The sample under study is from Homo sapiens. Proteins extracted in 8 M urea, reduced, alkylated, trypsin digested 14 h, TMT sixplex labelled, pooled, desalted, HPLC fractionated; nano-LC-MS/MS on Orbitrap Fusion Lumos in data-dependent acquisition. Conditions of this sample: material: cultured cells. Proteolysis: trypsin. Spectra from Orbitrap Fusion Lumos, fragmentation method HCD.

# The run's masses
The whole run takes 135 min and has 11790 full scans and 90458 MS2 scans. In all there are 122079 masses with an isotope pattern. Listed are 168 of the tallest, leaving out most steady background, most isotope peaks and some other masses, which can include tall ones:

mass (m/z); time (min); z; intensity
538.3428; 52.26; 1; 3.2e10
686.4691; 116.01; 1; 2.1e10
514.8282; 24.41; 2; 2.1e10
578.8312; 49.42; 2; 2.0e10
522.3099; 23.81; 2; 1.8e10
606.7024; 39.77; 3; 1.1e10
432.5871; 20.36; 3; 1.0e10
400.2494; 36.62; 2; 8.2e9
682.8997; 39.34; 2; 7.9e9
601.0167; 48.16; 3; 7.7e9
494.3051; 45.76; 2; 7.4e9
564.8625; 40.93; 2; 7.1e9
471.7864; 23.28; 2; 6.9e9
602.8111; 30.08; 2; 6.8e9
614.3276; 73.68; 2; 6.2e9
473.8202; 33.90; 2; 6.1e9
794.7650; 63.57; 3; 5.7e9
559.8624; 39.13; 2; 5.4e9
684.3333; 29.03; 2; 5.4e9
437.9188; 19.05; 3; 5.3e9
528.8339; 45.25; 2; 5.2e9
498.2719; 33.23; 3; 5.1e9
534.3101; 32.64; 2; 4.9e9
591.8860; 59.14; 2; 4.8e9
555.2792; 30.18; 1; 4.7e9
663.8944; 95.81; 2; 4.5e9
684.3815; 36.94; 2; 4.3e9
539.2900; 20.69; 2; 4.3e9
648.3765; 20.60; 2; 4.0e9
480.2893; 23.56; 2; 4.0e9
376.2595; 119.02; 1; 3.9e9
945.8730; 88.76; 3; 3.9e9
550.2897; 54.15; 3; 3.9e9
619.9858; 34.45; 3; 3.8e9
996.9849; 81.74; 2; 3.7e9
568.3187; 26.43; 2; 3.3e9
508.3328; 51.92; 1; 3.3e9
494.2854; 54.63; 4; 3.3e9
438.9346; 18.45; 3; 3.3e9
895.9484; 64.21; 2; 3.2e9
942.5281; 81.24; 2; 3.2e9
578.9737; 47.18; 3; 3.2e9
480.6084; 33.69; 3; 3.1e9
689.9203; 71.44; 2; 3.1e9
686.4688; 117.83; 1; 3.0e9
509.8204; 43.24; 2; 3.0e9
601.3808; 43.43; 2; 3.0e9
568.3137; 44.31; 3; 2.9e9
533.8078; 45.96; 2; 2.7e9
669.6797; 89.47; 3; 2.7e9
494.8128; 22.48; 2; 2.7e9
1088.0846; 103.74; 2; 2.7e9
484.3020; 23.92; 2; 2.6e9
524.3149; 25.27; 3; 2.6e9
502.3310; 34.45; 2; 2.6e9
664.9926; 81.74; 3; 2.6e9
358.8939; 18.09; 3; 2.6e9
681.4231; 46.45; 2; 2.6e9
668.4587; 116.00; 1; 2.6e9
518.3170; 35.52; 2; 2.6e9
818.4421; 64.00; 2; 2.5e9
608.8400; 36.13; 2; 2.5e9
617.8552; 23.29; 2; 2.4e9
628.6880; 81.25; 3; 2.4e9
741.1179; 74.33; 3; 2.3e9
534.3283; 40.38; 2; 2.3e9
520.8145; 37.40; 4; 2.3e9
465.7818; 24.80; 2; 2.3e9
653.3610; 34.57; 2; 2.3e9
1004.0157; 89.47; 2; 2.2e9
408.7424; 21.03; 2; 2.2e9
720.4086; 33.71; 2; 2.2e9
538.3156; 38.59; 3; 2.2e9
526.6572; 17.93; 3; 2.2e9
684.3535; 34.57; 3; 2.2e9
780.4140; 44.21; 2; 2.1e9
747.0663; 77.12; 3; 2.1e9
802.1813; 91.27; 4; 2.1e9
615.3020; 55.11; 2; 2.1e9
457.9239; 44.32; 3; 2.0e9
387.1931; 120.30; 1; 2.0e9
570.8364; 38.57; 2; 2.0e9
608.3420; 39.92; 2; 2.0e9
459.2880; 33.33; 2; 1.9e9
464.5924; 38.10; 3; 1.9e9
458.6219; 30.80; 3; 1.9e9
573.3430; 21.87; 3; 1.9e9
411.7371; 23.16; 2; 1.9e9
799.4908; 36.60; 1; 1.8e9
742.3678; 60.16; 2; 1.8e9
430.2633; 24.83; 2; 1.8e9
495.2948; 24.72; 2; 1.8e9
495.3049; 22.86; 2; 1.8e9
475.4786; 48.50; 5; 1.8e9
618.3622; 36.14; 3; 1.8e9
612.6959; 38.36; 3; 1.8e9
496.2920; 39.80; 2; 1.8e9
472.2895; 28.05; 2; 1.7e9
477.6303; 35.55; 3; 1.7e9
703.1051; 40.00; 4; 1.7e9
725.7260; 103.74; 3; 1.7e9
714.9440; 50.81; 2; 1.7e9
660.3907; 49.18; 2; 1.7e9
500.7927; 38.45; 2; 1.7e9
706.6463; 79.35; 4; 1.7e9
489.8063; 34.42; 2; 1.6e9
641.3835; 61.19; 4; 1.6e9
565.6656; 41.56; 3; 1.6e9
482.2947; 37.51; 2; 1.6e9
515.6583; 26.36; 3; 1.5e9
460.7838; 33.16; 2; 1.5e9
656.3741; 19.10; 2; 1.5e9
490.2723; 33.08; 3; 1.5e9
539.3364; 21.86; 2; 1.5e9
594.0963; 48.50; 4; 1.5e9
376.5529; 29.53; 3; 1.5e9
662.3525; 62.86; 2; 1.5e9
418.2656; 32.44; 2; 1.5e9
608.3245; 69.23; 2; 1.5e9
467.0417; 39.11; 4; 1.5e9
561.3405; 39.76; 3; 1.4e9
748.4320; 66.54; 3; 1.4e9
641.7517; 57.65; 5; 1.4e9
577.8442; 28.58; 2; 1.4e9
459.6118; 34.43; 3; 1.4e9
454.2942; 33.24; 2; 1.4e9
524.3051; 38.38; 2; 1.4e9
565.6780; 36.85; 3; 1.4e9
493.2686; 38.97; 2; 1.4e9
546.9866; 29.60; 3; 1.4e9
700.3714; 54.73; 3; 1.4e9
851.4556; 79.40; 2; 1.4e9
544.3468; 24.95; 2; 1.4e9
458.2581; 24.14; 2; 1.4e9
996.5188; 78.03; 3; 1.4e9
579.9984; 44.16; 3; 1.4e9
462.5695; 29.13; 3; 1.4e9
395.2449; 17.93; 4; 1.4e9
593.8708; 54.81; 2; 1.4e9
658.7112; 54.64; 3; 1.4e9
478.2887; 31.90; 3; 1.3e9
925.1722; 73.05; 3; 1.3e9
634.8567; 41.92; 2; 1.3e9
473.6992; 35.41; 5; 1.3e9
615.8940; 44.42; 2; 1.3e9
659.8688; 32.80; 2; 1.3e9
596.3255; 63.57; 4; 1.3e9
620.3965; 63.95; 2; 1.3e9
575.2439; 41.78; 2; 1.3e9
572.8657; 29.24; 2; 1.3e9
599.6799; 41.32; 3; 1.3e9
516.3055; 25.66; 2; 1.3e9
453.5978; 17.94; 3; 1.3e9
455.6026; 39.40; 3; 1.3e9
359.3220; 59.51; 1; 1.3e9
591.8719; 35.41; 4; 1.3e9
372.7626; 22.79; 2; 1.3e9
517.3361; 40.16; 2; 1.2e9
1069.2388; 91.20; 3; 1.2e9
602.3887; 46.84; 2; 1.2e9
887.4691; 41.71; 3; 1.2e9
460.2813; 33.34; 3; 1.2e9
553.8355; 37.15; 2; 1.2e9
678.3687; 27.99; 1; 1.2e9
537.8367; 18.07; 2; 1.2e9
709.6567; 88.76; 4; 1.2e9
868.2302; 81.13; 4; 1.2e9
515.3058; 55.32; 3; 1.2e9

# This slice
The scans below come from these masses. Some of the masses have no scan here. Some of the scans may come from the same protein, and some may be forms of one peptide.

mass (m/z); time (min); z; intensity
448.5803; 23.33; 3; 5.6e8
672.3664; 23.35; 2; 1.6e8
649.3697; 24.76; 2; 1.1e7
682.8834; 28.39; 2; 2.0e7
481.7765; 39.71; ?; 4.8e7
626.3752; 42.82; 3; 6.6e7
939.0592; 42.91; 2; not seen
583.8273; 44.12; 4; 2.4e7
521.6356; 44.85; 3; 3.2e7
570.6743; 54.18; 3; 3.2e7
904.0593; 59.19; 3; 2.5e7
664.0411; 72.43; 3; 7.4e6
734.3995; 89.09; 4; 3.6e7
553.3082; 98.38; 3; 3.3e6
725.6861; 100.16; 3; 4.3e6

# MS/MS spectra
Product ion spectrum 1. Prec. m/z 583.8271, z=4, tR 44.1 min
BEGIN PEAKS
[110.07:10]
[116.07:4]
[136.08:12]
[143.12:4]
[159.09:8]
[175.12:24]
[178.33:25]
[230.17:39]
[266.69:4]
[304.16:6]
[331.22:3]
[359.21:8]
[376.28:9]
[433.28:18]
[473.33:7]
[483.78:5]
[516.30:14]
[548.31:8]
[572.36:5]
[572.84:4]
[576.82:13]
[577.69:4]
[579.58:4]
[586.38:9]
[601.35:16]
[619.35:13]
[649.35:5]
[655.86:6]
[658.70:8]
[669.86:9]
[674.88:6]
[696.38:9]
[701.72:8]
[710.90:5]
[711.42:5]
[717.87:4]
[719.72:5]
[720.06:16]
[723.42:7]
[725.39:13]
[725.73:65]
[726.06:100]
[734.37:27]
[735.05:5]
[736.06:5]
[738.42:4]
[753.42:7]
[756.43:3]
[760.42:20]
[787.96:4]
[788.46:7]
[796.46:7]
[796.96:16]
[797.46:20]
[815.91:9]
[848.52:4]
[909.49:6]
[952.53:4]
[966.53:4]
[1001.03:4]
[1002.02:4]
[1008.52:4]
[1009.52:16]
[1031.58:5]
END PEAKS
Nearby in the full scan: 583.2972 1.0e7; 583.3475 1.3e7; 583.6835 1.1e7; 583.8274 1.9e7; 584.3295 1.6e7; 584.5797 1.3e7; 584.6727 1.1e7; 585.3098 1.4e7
Interpreted peaks:
230.17,whole tag
734.37,b8^2
175.12,y1
433.28,y5^2
720.06,b12^3
576.82,b6^2
619.35,y8^2
136.08,Imm-Y
815.91,b9^2
669.86,b7^2
696.38,b11^3
586.38,y3-NH3
359.21,b1
658.70,y12^3
548.31,b5^2
159.09,Imm-W
483.78,b4^2
579.58,parent-NH3^4
848.52,y5-NH3
331.22,a1
Candidates: {"[TMT6plex]-EYSK[TMT6plex]EGWEYVK[TMT6plex]AR": "99%"}

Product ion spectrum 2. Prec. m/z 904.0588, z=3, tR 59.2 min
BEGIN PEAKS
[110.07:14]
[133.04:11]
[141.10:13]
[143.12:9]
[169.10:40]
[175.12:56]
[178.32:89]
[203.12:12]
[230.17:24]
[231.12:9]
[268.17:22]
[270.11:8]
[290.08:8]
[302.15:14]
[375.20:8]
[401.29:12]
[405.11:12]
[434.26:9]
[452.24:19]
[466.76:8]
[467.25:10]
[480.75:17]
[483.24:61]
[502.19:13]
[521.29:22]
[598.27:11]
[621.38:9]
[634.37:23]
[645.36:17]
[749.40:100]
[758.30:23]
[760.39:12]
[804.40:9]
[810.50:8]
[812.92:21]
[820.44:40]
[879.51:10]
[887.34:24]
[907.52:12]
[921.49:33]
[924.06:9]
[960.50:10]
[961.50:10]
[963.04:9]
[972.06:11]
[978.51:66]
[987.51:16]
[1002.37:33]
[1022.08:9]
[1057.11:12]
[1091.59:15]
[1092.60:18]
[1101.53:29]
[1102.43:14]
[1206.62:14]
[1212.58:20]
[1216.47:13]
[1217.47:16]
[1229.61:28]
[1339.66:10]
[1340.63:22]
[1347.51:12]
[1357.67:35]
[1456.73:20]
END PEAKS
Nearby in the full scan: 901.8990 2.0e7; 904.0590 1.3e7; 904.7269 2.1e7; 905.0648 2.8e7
Interpreted peaks:
749.40,b5
978.51,b8
483.24,y4
175.12,y1
820.44,b6
921.49,b7
1002.37,y8
887.34,y7
230.17,whole tag
758.30,y6
634.37,b4
521.29,b3
1092.60,b9 13C
1217.47,y10 13C
1091.59,b9
110.07,Imm-H
1216.47,y10
598.27,y5
133.04,Imm-C(cam)
961.50,b8-H2O 13C
960.50,b8-H2O
434.26,b2
290.08,int. C[Carbamidomethyl]E
Candidates: {"[TMT6plex]-GFSLDATGLNC[Carbamidomethyl]EDVDEC[Carbamidomethyl]DGNHR": "99%"}

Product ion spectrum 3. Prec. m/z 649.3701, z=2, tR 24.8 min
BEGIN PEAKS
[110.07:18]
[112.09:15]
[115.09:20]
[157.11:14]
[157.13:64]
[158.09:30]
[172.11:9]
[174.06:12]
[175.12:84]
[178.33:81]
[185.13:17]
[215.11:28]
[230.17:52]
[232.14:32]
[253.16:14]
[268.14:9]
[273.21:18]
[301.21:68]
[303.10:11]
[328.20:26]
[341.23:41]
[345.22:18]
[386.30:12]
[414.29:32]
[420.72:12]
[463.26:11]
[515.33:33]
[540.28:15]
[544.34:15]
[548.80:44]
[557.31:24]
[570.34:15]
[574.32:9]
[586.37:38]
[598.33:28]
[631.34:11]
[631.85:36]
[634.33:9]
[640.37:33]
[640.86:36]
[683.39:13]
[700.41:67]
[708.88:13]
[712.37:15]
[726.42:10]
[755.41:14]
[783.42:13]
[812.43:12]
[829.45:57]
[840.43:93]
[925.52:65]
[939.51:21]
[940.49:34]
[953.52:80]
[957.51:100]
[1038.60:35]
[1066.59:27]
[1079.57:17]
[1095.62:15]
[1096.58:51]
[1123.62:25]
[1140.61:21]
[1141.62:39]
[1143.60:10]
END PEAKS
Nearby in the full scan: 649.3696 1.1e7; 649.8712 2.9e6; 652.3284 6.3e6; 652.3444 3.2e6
Interpreted peaks:
957.51,y9
840.43,b8
175.12,y1
953.52,b9
700.41,y7
925.52,a9
157.13,a2
829.45,y8
1096.58,y10-NH3
548.80,y10-NH3^2
341.23,b3
586.37,y6
640.86,parent-NH3^2
1038.60,a10
940.49,y9-NH3
515.33,y5
640.37,parent-H2O^2
232.14,y2
158.09,y1-NH3
598.33,b5
215.11,y2-NH3
1066.59,b10
328.20,y3-NH3
1123.62,b11
557.31,y10^2
345.22,y3
185.13,b2
570.34,a5
712.37,b6
1095.62,a11
112.09,Imm-R-NH3
755.41,a7
157.11,y1-H2O
783.42,b7
683.39,y7-NH3
812.43,y8-NH3
420.72,b8^2
Candidates: {"ALRQENAGLLGR": "99%"}

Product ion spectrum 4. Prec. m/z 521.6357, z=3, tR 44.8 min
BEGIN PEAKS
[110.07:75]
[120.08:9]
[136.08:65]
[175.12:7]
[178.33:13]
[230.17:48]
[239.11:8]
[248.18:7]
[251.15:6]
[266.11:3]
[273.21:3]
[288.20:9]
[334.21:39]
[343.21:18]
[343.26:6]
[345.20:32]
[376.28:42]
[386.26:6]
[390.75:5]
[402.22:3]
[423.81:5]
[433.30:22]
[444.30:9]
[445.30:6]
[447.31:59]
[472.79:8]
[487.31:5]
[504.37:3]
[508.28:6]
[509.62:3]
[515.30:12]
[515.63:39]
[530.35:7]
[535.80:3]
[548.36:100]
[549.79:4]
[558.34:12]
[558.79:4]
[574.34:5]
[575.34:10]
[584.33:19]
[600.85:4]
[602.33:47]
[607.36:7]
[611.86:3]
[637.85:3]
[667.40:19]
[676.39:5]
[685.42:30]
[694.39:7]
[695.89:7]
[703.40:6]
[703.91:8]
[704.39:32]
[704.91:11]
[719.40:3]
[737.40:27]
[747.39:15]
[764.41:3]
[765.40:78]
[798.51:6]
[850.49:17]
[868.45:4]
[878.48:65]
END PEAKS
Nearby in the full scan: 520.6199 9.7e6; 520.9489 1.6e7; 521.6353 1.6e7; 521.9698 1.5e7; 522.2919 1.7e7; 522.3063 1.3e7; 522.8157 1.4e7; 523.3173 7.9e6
Interpreted peaks:
548.36,y3
765.40,b5
110.07,Imm-H
878.48,b6
136.08,Imm-Y
447.31,y2
230.17,whole tag
602.33,b4
376.28,y1
515.63,parent-H2O^3
334.21,y4-H2O^2
345.20,b1
685.42,y4
737.40,a5
584.33,b4-H2O
667.40,y4-H2O
343.21,y4^2
850.49,a6
747.39,b5-H2O
515.30,b3
239.11,int. HT
530.35,y3-H2O
508.28,b7^2
251.15,int. LH
798.51,y5
574.34,a4
390.75,y5-H2O^2
487.31,a3
600.85,y9-H2O^2
558.79,b8^2
549.79,b8-H2O^2
402.22,b2
Candidates: {"[TMT6plex]-N[Deamidated]GLSYLHTAK[TMT6plex]": "99%"}

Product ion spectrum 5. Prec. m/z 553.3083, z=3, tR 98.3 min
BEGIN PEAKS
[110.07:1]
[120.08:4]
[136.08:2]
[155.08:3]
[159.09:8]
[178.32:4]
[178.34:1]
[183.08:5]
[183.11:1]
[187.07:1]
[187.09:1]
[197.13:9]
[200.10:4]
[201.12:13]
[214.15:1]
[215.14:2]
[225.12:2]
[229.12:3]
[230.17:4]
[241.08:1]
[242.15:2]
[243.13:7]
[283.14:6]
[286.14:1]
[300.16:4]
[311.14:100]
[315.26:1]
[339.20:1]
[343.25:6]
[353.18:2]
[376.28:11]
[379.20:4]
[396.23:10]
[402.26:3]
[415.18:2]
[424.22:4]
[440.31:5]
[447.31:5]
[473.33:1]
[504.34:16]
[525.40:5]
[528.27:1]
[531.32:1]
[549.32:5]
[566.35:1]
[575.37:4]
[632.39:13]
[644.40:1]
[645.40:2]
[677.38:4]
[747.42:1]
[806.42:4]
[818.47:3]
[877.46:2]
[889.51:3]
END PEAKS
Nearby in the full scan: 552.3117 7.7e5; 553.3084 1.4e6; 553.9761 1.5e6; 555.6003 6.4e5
Interpreted peaks:
504.34,y3
201.12,a2
632.39,y5
376.28,y1
159.09,Imm-W
447.31,y2
575.37,y4
230.17,whole tag
200.10,int. AGA
300.16,int. LGE
818.47,y6
229.12,b2
889.51,y7
415.18,b4
528.27,b5
286.14,b3
Candidates: {"DLGELLQAWGAGAK[TMT6plex]": "99%"}

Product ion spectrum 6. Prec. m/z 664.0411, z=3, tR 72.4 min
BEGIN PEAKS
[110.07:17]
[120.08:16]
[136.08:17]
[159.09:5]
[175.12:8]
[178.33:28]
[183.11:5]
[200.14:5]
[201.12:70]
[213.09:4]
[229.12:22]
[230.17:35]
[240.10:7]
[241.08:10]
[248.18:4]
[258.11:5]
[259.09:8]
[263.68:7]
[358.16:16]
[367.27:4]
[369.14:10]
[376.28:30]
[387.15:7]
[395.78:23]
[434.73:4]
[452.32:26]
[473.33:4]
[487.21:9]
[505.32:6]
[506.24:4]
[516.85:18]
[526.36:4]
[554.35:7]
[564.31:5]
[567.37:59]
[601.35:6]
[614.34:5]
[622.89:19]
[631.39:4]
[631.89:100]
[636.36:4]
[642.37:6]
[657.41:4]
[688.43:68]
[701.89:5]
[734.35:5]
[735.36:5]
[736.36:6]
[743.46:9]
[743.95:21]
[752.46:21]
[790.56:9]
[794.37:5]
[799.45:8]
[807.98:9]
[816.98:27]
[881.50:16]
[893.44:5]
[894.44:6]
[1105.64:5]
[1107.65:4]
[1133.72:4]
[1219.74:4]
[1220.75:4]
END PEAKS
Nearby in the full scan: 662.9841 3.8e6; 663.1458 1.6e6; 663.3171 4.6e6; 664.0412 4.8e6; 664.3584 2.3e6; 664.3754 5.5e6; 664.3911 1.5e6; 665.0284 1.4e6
Interpreted peaks:
631.89,y7^2
201.12,a2
688.43,y8^2
567.37,y6^2
230.17,whole tag
376.28,y1
816.98,y10^2
452.32,y4^2
395.78,y3^2
229.12,b2
743.95,y9-NH3^2
752.46,y9^2
622.89,y7-H2O^2
516.85,y5^2
358.16,b3
881.50,y11^2
241.08,int. EE-H2O
369.14,int. EEQ-H2O
743.46,y9-H2O^2
790.56,y3
807.98,y10-H2O^2
487.21,b4
259.09,int. EE
387.15,int. EEQ
240.10,int. EQ-H2O
258.11,int. EQ
367.27,y2^2
657.41,int. ELGK[TMT6plex]
Candidates: {"DLEEQIETELGK[TMT6plex]K[TMT6plex]": "99%"}

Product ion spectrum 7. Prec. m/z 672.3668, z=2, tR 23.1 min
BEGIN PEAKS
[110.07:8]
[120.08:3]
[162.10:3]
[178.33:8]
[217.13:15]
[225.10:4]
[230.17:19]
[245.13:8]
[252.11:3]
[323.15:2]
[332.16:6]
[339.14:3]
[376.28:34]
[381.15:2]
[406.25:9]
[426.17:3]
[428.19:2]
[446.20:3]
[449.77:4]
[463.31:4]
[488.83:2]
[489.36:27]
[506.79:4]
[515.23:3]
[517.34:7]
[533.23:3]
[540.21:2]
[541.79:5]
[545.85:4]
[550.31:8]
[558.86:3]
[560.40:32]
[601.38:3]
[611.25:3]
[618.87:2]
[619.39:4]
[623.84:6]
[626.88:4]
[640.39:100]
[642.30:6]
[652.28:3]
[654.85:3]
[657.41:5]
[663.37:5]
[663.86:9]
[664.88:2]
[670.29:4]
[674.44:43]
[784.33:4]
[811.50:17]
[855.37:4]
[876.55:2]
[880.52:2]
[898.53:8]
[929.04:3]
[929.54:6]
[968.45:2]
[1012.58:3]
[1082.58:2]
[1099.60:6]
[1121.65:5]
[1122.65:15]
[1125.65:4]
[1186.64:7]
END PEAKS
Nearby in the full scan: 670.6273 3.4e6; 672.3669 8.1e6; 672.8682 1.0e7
Interpreted peaks:
674.44,y4
376.28,y1
560.40,y3
489.36,y2
230.17,whole tag
811.50,y5
217.13,a2
406.25,y5^2
663.86,parent-NH3^2
550.31,y8^2
110.07,Imm-H
245.13,b2
898.53,y6
642.30,a6
332.16,b3
623.84,y9^2
1099.60,y8
657.41,y4-NH3
541.79,y8-NH3^2
663.37,parent-H2O^2
784.33,b7
449.77,y6^2
855.37,b8
670.29,b6
506.79,y7^2
225.10,int. SH
515.23,b5-H2O
446.20,b4
426.17,int. SNSH
120.08,Imm-F
339.14,int. NSH
252.11,int. HN
652.28,b6-H2O
1012.58,y7
533.23,b5
880.52,y6-H2O
968.45,b9
428.19,b8^2
1082.58,y8-NH3
323.15,int. HNA
Candidates: {"PFSNSHNALK[TMT6plex]": "99%"}

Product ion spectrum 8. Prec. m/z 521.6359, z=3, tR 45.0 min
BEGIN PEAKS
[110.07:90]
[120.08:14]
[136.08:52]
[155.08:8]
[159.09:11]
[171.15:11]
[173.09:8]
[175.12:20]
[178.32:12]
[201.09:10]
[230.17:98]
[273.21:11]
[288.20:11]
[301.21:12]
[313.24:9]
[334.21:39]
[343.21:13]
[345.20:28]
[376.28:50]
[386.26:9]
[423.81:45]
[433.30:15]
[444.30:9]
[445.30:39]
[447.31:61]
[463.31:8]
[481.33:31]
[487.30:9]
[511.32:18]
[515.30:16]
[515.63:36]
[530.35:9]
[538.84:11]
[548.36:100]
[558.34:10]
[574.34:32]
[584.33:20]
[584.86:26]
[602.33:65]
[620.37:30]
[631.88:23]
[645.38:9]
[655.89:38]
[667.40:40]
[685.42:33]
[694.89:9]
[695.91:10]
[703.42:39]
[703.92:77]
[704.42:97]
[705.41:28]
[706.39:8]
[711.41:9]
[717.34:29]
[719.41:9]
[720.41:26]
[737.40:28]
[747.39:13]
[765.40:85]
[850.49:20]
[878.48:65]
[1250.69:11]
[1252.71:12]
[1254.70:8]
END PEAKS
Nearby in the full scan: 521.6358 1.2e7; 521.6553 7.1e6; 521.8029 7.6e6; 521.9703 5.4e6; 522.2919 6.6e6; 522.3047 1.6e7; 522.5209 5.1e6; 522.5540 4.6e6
The same precursor as scan 4 and at about the same time. Shared peaks include that scan's b4, b5, b6, y1, y2, y3, y4 and y4^2.
Interpreted peaks:
548.36,y3
230.17,whole tag
110.07,Imm-H
765.40,b5
878.48,b6
602.33,b4
447.31,y2
136.08,Imm-Y
376.28,y1
334.21,y4-H2O^2
515.63,parent-H2O^3
685.42,y4
574.34,a4
345.20,b1
737.40,a5
584.33,b4-H2O
850.49,a6
515.30,b3
343.21,y4^2
747.39,b5-H2O
530.35,y3-H2O
155.08,int. TA-H2O
173.09,int. TA
Candidates: {"[TMT6plex]-N[Deamidated]GLSYLHTAK[TMT6plex]": "99%"}

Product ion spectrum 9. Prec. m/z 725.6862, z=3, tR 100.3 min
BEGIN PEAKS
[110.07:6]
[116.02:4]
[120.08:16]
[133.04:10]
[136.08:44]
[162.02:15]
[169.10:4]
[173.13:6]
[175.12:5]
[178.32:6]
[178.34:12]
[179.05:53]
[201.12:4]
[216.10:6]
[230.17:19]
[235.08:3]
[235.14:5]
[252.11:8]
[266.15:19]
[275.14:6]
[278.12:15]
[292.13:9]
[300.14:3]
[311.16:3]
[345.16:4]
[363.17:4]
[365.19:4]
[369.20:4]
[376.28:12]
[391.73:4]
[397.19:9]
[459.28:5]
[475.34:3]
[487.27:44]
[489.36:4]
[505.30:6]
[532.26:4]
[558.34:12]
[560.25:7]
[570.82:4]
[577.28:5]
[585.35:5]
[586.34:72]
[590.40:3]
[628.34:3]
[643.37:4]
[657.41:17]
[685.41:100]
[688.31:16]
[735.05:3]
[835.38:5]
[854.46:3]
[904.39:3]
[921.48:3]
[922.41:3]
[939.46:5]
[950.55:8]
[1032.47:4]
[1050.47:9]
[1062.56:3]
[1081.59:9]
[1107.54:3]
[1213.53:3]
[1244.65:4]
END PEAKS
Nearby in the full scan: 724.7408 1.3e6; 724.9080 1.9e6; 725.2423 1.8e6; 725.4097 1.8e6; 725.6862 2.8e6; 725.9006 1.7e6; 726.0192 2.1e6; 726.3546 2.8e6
Interpreted peaks:
685.41,b5
586.34,b4
179.05,y1
136.08,Imm-Y
487.27,b3
230.17,whole tag
266.15,int. PPA
657.41,a5
688.31,int. PPAMYQ
120.08,Imm-F
278.12,y2
558.34,a4
133.04,Imm-C(cam)
292.13,int. YQ
397.19,int. PPAM
1081.59,b9
950.55,b8
560.25,int. PPAMY
216.10,int. SQ
459.28,a3
345.16,int. QFS-H2O
1244.65,b10
169.10,int. PA
363.17,int. QFS
300.14,int. PAM
Candidates: {"[TMT6plex]-AGEVVPPAMYQFSQYVC[Carbamidomethyl]": "99%"}

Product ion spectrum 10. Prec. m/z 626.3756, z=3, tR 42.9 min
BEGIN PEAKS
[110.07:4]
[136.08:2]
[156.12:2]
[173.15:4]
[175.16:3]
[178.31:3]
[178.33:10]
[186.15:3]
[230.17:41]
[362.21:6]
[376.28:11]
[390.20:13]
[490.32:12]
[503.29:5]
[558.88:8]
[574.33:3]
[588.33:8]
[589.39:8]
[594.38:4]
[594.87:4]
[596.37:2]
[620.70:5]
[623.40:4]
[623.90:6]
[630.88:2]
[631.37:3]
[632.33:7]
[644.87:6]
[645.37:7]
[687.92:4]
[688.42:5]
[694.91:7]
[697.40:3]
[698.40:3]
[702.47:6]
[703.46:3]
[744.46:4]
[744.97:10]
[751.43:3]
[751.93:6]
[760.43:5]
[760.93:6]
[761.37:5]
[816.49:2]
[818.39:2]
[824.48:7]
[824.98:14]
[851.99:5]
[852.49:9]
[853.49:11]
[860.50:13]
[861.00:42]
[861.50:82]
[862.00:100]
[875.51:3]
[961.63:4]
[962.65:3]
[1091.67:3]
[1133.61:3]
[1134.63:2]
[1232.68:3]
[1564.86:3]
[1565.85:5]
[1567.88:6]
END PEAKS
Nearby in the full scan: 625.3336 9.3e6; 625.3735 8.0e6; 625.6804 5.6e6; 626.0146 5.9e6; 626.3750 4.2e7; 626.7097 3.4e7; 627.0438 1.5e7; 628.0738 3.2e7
Interpreted peaks:
230.17,whole tag
390.20,b1
490.32,y2
376.28,y1
588.33,b6^2
558.88,y6^2
589.39,y3
632.33,b3
645.37,b7^2 13C
702.47,y4
623.90,y7^2 13C
362.21,a1
644.87,b7^2
503.29,b2
688.42,y8^2 13C
620.70,parent-NH3^3
761.37,b4
744.46,y9^2
623.40,y7^2
687.92,y8^2
751.43,b9^2
Candidates: {"[TMT6plex]-C[Carbamidomethyl]LEEGK[TMT6plex]LVNK[TMT6plex]": "99%"}

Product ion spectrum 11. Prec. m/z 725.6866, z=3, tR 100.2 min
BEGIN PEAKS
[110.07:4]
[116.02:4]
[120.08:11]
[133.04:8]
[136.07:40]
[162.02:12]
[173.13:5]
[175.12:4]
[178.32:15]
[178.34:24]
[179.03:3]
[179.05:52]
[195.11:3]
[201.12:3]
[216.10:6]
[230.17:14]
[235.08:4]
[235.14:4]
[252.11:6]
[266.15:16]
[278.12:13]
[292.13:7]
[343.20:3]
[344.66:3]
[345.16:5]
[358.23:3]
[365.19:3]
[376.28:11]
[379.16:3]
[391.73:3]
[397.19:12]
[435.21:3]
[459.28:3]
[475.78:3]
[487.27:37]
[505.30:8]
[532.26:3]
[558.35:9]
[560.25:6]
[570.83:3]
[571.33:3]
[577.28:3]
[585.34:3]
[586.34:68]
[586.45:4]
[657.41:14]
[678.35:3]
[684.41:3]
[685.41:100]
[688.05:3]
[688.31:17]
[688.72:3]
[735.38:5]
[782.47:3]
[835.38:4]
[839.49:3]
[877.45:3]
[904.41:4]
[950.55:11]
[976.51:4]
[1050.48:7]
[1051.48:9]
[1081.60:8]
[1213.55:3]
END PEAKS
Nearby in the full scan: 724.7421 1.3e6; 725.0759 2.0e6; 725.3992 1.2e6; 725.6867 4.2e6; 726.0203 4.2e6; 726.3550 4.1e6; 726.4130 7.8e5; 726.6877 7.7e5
The same precursor as scan 9 and at about the same time. Shared peaks include scan 9's b3, b4, b5, b8, b9, y1 and y2.
Interpreted peaks:
685.41,b5
586.34,b4
179.05,y1
136.07,Imm-Y
487.27,b3
688.31,int. PPAMYQ
266.15,int. PPA
230.17,whole tag
657.41,a5
278.12,y2
397.19,int. PPAM
950.55,b8
120.08,Imm-F
558.35,a4
133.04,Imm-C(cam)
1081.60,b9
292.13,int. YQ
216.10,int. SQ
560.25,int. PPAMY
358.23,b2
195.11,int. PP
782.47,b6
379.16,int. SQY
459.28,a3
Candidates: {"[TMT6plex]-AGEVVPPAMYQFSQYVC[Carbamidomethyl]": "99%"}

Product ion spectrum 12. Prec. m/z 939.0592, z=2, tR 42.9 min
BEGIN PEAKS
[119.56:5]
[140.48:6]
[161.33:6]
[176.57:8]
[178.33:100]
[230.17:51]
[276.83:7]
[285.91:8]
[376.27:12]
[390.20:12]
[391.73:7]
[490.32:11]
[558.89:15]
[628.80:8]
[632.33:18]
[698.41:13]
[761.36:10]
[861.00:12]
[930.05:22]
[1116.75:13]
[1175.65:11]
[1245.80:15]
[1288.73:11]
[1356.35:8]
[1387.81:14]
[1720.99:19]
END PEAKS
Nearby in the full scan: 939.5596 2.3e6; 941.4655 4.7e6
The same neutral mass as scan 10, at another charge and at about the same time. Shared peaks include that scan's b1, b3, b4, y1, y2 and y6^2.
Interpreted peaks:
230.17,whole tag
930.05,parent-H2O^2
632.33,b3
558.89,y6^2
1245.80,y7
1387.81,b8
1116.75,y6
390.20,b1
376.27,y1
490.32,y2
1175.65,b6
1288.73,b7
761.36,b4
Candidates: {"[TMT6plex]-C[Carbamidomethyl]LEEGK[TMT6plex]LVNK[TMT6plex]": "99%"}

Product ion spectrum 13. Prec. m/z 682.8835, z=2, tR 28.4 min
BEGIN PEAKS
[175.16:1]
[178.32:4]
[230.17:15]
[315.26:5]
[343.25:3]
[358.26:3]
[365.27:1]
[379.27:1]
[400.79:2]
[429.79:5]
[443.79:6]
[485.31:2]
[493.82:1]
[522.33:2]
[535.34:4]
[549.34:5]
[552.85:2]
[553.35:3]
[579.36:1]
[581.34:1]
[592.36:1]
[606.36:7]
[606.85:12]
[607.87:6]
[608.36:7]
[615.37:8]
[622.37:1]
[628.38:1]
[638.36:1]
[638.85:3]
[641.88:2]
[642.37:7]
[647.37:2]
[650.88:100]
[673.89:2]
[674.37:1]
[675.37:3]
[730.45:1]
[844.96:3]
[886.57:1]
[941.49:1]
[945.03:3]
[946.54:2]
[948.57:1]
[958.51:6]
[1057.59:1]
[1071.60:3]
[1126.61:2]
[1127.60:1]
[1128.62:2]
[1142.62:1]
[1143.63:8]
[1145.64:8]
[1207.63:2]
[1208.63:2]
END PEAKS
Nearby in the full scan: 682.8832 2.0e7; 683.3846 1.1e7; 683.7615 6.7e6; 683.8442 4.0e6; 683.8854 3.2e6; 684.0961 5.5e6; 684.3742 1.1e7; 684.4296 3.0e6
Interpreted peaks: no assignments
Candidates: no confident match

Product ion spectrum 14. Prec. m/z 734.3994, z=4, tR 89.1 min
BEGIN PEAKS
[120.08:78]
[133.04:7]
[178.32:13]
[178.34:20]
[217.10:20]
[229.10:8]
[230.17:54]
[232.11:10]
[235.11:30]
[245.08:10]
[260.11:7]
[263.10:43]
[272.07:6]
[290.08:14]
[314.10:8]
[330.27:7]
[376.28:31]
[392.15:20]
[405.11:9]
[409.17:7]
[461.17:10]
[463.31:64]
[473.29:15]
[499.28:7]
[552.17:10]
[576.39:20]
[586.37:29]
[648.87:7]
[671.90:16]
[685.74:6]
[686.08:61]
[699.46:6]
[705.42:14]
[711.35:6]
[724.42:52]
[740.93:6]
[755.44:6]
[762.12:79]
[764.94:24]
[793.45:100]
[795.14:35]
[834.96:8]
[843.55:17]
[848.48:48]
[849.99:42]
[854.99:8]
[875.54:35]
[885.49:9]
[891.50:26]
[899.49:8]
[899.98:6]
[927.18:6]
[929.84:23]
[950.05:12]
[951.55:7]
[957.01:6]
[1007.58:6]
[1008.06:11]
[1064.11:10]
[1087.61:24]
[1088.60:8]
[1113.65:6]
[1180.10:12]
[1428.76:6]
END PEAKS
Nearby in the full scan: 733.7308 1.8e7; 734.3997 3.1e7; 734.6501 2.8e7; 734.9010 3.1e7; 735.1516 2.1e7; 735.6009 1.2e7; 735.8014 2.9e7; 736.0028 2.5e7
Interpreted peaks:
793.45,y12^2
762.12,y16^3
120.08,Imm-F
463.31,y2
686.08,y14^3
230.17,whole tag
724.42,y15^3
848.48,y18^3
263.10,b2
849.99,y13^2
795.14,y17^3
875.54,y6
376.28,y1
235.11,a2
586.37,int. LDK[TMT6plex]
891.50,y19^3
764.94,y11^2
1087.61,y8
929.84,y20^3
576.39,y3
392.15,b3
671.90,y10^2
473.29,int. DK[TMT6plex]
290.08,int. EC[Carbamidomethyl]
1180.10,b18^2
552.17,b4
232.11,int. C[Carbamidomethyl]V-CO
245.08,int. DE
405.11,int. DEC[Carbamidomethyl]
133.04,Imm-C(cam)
499.28,int. GWVR
260.11,int. C[Carbamidomethyl]V
699.46,int. LDK[TMT6plex]L
272.07,int. EC[Carbamidomethyl]-H2O
Candidates: {"FDEC[Carbamidomethyl]VLDK[TMT6plex]LGWVRPDLGELSK[TMT6plex]": "99%"}

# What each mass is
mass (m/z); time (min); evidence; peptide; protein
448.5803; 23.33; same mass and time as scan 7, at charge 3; PFSNSHNALK[TMT6plex]; CKB
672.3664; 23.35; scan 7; PFSNSHNALK[TMT6plex]; CKB
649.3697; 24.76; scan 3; ALRQENAGLLGR; CCDC22
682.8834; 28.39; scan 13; unknown; -
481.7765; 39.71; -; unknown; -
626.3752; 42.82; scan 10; [TMT6plex]-C[Carbamidomethyl]LEEGK[TMT6plex]LVNK[TMT6plex]; NDUFA8
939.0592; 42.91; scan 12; [TMT6plex]-C[Carbamidomethyl]LEEGK[TMT6plex]LVNK[TMT6plex]; NDUFA8
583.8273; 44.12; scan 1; [TMT6plex]-EYSK[TMT6plex]EGWEYVK[TMT6plex]AR; MICOS13
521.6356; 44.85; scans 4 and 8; [TMT6plex]-N[Deamidated]GLSYLHTAK[TMT6plex]; FBN2
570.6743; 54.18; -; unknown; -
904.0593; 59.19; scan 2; [TMT6plex]-GFSLDATGLNC[Carbamidomethyl]EDVDEC[Carbamidomethyl]DGNHR; FBN2
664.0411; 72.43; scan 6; DLEEQIETELGK[TMT6plex]K[TMT6plex]; CCDC22
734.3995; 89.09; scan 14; FDEC[Carbamidomethyl]VLDK[TMT6plex]LGWVRPDLGELSK[TMT6plex]; NDUFA8
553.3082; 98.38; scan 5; DLGELLQAWGAGAK[TMT6plex]; CCDC22
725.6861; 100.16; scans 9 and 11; [TMT6plex]-AGEVVPPAMYQFSQYVC[Carbamidomethyl]; MICOS13

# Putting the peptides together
- Scans 1, 9 and 11: 2 peptides of MICOS complex subunit MIC13 (MICOS13, Q5XKP0). These scans cover residues 44-60 and 104-116 of its 118 residues.
- Scans 2, 4 and 8: 2 peptides of Fibrillin-2 (FBN2, P35556). These scans cover residues 2602-2623 and 2851-2860 of its 2912 residues.
- Scans 3, 5 and 6: 3 peptides of Coiled-coil domain-containing protein 22 (CCDC22, O60826). These scans cover residues 271-284, 586-598 and 612-623 of its 627 residues.
- Scans 10, 12 and 14: 2 peptides of NADH dehydrogenase [ubiquinone] 1 alpha subcomplex subunit 8 (NDUFA8, P51970). These scans cover residues 56-65 and 107-127 of its 172 residues.